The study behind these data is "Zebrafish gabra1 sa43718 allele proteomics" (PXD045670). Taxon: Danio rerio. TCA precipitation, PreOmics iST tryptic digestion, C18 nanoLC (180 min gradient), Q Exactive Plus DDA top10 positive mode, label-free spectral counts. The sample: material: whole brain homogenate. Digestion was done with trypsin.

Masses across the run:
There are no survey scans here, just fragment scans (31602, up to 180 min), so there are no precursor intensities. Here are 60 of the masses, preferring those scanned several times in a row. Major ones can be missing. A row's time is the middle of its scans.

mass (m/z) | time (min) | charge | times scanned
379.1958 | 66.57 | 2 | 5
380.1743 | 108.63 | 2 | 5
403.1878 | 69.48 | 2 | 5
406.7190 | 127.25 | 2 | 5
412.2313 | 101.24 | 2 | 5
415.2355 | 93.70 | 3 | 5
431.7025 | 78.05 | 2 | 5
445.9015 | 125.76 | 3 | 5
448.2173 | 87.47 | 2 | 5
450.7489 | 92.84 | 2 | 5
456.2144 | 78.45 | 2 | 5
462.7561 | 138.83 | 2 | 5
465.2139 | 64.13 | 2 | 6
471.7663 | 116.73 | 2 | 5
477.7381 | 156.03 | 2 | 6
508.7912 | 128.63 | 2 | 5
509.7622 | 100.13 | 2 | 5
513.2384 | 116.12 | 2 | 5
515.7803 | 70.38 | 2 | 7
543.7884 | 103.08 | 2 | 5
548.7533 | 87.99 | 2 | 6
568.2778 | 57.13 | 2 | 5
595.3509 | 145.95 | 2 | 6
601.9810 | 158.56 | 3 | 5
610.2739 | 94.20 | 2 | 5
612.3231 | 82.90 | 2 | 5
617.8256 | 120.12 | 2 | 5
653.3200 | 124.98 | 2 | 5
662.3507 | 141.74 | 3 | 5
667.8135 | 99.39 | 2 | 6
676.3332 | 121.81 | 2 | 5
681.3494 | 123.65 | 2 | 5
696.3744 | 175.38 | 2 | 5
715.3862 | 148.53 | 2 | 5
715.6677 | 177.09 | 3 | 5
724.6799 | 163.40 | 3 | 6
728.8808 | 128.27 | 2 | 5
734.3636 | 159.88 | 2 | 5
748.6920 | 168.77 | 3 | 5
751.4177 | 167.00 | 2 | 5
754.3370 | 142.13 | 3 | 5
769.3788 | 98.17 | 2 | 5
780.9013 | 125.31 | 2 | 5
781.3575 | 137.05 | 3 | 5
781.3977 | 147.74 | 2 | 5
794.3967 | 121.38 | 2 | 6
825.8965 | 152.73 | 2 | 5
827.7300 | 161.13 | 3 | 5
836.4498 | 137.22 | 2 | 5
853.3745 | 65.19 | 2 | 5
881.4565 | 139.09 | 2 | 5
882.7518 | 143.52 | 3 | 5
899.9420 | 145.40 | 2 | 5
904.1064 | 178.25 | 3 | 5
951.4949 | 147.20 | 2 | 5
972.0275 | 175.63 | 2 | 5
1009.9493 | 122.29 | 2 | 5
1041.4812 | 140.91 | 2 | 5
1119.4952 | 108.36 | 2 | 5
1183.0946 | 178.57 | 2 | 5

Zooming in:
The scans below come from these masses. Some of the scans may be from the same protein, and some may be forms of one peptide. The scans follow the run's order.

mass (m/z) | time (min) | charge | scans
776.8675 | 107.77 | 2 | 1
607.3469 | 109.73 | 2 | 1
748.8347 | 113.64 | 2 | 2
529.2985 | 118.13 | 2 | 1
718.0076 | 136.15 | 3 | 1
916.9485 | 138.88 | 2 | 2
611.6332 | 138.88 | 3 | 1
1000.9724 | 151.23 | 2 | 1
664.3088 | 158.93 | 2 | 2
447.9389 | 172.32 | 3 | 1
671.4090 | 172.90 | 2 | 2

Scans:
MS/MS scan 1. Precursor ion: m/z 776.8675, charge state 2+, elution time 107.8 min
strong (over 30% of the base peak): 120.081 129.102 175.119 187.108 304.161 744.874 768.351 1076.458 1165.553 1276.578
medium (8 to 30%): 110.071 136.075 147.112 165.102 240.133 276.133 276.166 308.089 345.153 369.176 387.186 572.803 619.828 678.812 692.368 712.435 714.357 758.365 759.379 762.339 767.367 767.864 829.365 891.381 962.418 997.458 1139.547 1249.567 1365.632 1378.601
Candidates: {"RYEEEVGSVAEER": 0.60, "another sequence or form": 0.40}
Protein: Small ribosomal subunit protein mS26 (mrps26, Q6DH29), if the peptide is right
Annotated peaks:
136.075 Imm-Y
175.119 y1
304.161 y2
767.864 p-H2O(2+)
768.351 p-NH3(2+)
1249.567 b11
1378.601 b12

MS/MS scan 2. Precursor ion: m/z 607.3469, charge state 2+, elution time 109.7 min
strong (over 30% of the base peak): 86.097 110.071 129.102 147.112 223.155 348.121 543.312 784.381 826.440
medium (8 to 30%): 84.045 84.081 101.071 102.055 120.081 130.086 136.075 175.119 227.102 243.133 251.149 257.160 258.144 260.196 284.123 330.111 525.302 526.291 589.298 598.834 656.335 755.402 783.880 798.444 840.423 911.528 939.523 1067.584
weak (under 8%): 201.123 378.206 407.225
Candidates: {"RLDEAAVALQK": 0.99}
Protein: Gamma-soluble NSF attachment protein (napgb, Q6DGJ7)
Annotated peaks:
84.045 Imm-E-H2O
84.081 Imm-K-NH3
86.097 Imm-L/I
101.071 Imm-Q
102.055 Imm-E
129.102 y1-H2O
130.086 y1-NH3
147.112 y1
257.160 y2-H2O
258.144 y2-NH3
378.206 b7(2+)
598.834 p-NH3(2+)
656.335 b6
755.402 b7
798.444 a8
826.440 b8
911.528 a9
939.523 b9
1067.584 b10

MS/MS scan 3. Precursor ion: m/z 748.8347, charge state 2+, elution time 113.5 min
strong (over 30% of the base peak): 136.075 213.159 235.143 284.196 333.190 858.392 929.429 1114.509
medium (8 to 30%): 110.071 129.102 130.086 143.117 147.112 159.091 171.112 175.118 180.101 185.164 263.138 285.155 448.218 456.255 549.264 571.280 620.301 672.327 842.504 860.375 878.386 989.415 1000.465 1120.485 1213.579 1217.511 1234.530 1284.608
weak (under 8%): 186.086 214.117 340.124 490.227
Candidates: {"YVNNQEEATDWK": 0.99}
Protein: NADH dehydrogenase [ubiquinone] iron-sulfur protein 8, mitochondrial (ndufs8a, Q6P0T0)
Annotated peaks:
129.102 y1-H2O
130.086 y1-NH3
136.075 Imm-Y
147.112 y1
159.091 Imm-W
214.117 internal-VN
235.143 a2
263.138 b2
333.190 y2
448.218 y3
549.264 y4
620.301 y5
860.375 y7-H2O
878.386 y7
989.415 y8-NH3
1120.485 y9
1217.511 y10-NH3
1234.530 y10
Likely co-fragmented peptide: IVAVNAAGESEPSPR [z=2] - y1 175.118, b2 213.159, b3 284.196, y4 456.255, y6 672.327, y8 858.392, y9 929.429, y10 1000.465, y11 1114.509, y12 1213.579, y13 1284.608

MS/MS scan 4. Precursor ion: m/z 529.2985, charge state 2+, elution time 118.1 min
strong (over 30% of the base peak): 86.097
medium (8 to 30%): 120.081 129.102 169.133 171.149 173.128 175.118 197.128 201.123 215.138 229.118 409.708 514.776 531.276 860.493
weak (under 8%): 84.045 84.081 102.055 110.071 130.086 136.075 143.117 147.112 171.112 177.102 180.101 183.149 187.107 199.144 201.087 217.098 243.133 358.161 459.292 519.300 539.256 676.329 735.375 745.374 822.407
Candidates: {"LDEAAVALQK": 0.90}
Protein: Gamma-soluble NSF attachment protein (napgb, Q6DGJ7)
Annotated peaks:
84.045 Imm-E-H2O
84.081 Imm-K-NH3
86.097 Imm-L/I
102.055 Imm-E
129.102 y1-H2O
130.086 y1-NH3
147.112 y1
201.123 a2
229.118 b2
358.161 b3
459.292 y4

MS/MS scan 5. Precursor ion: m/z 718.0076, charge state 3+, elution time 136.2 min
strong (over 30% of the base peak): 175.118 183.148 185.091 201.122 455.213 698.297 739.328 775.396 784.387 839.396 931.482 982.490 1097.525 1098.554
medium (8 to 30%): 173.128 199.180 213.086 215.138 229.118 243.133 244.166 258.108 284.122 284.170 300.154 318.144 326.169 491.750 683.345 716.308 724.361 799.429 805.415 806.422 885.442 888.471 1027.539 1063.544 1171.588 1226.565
Candidates: {"QTEIEDPLEDPTTGDQVHK": 0.90}
Protein: V-type proton ATPase subunit a (atp6v0a1b, A0A8M3AYX3)
Annotated peaks:
213.086 b2-NH3
284.170 y2
300.154 internal-PTT
326.169 internal-DPL
455.213 b4-NH3
491.750 y9(2+)
683.345 y6
698.297 b6-H2O
716.308 b6
784.387 y7
885.442 y8
982.490 y9
1097.525 y10
1226.565 y11

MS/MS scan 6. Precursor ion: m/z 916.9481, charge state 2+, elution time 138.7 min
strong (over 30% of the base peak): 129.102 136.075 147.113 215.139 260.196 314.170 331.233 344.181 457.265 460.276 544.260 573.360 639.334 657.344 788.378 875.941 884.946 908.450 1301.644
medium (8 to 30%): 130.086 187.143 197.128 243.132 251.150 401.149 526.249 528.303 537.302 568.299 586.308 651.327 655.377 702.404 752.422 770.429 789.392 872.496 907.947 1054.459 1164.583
Candidates: {"EAAM[+15.9949]LHQQELENYIK": 0.90}
Protein: Small ribosomal subunit protein mS26 (mrps26, Q6DH29)
Annotated peaks:
129.102 y1-H2O
130.086 y1-NH3
136.075 Imm-Y
147.113 y1
260.196 y2
401.149 b4-H2O
537.302 y4
651.327 y10(2+)
884.946 p-CH4SO(2+)
1054.459 b9
1164.583 y9
1301.644 y10

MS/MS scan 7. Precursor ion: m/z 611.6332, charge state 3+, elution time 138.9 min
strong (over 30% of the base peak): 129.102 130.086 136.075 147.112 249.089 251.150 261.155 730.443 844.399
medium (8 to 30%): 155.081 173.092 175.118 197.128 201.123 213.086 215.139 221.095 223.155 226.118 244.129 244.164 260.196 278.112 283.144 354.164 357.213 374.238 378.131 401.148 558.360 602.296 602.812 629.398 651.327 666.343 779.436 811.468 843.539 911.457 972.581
Same neutral mass as scan 6, at another charge and at about the same time. Recurring here: scan 6's y1, y2 and y10(2+).
Candidates: {"EAAM[+15.9949]LHQQELENYIK": 0.90}
Protein: Small ribosomal subunit protein mS26 (mrps26, Q6DH29)
Annotated peaks:
129.102 y1-H2O
130.086 y1-NH3
136.075 Imm-Y
147.112 y1
173.092 a2
244.129 a3
260.196 y2
401.148 b4-H2O
651.327 y10(2+)
666.343 y5

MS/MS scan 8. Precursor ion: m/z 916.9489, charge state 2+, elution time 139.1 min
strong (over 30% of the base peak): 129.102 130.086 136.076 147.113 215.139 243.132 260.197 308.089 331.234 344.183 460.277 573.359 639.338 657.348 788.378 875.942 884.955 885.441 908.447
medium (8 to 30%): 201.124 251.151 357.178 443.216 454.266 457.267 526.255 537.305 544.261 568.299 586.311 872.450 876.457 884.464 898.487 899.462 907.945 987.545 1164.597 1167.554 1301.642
The same precursor as scan 6 and at about the same time. Shared peaks include that scan's y1, y2, y4, y9 and y10.
Candidates: {"EAAM[+15.9949]LHQQELENYIK": 0.90}
Protein: Small ribosomal subunit protein mS26 (mrps26, Q6DH29)
Annotated peaks:
129.102 y1-H2O
130.086 y1-NH3
136.076 Imm-Y
147.113 y1
260.197 y2
357.178 internal-LEN
537.305 y4
884.955 p-CH4SO(2+)
907.945 p-H2O(2+)
908.447 p-NH3(2+)
1164.597 y9
1167.554 b10
1301.642 y10

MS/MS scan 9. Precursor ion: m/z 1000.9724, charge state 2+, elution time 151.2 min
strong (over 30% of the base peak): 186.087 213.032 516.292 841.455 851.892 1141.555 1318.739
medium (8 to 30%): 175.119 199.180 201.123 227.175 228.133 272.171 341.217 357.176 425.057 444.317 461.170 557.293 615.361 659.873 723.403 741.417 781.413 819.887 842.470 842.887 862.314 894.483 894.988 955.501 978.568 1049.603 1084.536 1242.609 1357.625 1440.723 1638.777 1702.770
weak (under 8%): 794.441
Candidates: {"ANIPTM[+15.9949]DTGENPEVPFPR": 0.99}
Protein: V-type proton ATPase subunit a (atp6v0a1b, A0A8M3AYX3)
Annotated peaks:
175.119 y1
186.087 b2
228.133 internal-NI
272.171 y2
461.170 internal-PTM[+15.9949]D
516.292 y4
615.361 y5
819.887 y15-CH4SO(2+)
841.455 y7
842.887 y15-H2O(2+)
851.892 y15(2+)
955.501 y8
1084.536 y9
1141.555 y10
1242.609 y11
1357.625 y12
1638.777 y15-CH4SO
1702.770 y15

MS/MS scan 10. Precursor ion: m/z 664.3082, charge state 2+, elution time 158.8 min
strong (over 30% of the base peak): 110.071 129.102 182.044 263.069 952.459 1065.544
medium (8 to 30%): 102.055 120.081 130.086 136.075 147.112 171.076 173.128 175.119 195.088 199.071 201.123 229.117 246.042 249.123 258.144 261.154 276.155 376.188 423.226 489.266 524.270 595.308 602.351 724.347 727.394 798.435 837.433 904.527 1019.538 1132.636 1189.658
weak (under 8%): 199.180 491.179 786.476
Candidates: {"DM[+15.9949]IDLEATFEK": 0.99}
Protein: V-type proton ATPase subunit a (atp6v0a1b, A0A8M3AYX3)
Annotated peaks:
102.055 Imm-E
120.081 Imm-F
129.102 y1-H2O
130.086 y1-NH3
147.112 y1
199.071 b2-CH4SO
201.123 internal-ID-CO
229.117 internal-ID
249.123 internal-TF
258.144 y2-H2O
263.069 b2
276.155 y2
423.226 y3
491.179 b4
524.270 y4
595.308 y5
724.347 y6
837.433 y7
952.459 y8
1065.544 y9

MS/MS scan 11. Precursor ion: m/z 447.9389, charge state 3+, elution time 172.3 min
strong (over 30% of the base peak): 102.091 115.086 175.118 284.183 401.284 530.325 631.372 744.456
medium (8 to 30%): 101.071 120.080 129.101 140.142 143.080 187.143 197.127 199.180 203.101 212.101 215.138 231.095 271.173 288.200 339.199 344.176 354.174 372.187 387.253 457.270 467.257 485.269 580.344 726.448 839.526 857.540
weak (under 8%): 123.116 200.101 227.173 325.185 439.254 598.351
Candidates: {"AAQTLLLTELIR": 0.90}
Protein: NADH dehydrogenase [ubiquinone] iron-sulfur protein 8, mitochondrial (ndufs8a, Q6P0T0)
Annotated peaks:
101.071 Imm-Q
115.086 a2
143.080 b2
175.118 y1
187.143 internal-TL-CO
197.127 internal-TL-H2O
199.180 internal-LL-CO
200.101 internal-AQ
203.101 internal-TE-CO
215.138 internal-TL
227.173 internal-LL
231.095 internal-TE
271.173 y2-NH3
288.200 y2
344.176 internal-LTE
354.174 b4-H2O
372.187 b4
401.284 y3
457.270 a5
467.257 b5-H2O
485.269 b5
530.325 y4
580.344 b6-H2O
598.351 b6
631.372 y5
726.448 y6-H2O
744.456 y6
839.526 y7-H2O
857.540 y7

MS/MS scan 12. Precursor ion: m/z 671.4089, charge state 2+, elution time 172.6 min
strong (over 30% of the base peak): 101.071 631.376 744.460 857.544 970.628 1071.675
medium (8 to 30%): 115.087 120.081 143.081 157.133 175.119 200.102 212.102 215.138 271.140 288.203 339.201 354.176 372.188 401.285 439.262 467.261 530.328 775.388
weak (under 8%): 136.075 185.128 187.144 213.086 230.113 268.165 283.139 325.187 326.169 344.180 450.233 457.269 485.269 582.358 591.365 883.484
The same neutral mass as scan 11, at another charge and at about the same time. The peaks in common include that scan's b5, y1, y2, y3, y4, y5, y6 and y7.
Candidates: {"AAQTLLLTELIR": 0.99}
Protein: NADH dehydrogenase [ubiquinone] iron-sulfur protein 8, mitochondrial (ndufs8a, Q6P0T0)
Annotated peaks:
101.071 Imm-Q
115.087 a2
143.081 b2
175.119 y1
187.144 internal-TL-CO
200.102 internal-AQ
212.102 internal-QT-H2O
215.138 internal-TL
230.113 internal-QT
271.140 b3
288.203 y2
326.169 internal-LTE-H2O
344.180 internal-LTE
354.176 b4-H2O
372.188 b4
401.285 y3
467.261 b5-H2O
485.269 b5
530.328 y4
591.365 y10-H2O(2+)
631.376 y5
744.460 y6
857.544 y7
970.628 y8
1071.675 y9

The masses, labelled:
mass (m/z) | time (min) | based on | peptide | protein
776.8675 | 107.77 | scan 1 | RYEEEVGSVAEER (uncertain) | mrps26, if the peptide is right
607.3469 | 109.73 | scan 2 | RLDEAAVALQK | napgb
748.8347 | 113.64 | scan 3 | YVNNQEEATDWK | ndufs8a
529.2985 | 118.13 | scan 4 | LDEAAVALQK | napgb
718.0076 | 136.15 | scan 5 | QTEIEDPLEDPTTGDQVHK | atp6v0a1b
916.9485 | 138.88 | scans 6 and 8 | EAAM[+15.9949]LHQQELENYIK | mrps26
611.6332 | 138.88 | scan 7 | EAAM[+15.9949]LHQQELENYIK | mrps26
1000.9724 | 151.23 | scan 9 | ANIPTM[+15.9949]DTGENPEVPFPR | atp6v0a1b
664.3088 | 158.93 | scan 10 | DM[+15.9949]IDLEATFEK | atp6v0a1b
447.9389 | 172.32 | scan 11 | AAQTLLLTELIR | ndufs8a
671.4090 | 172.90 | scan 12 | AAQTLLLTELIR | ndufs8a

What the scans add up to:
- Scans 2 and 4: 2 peptides of Gamma-soluble NSF attachment protein (napgb, Q6DGJ7). These scans cover residues 169-179 of its 311 residues.
- Scans 3, 11 and 12: 2 peptides of NADH dehydrogenase [ubiquinone] iron-sulfur protein 8, mitochondrial (ndufs8a, Q6P0T0). These scans cover residues 38-49 and 55-66 of its 210 residues.
- Scans 5, 9 and 10: 3 peptides of V-type proton ATPase subunit a (atp6v0a1b, A0A8M3AYX3). These scans cover residues 75-103 and 199-217 of its 868 residues.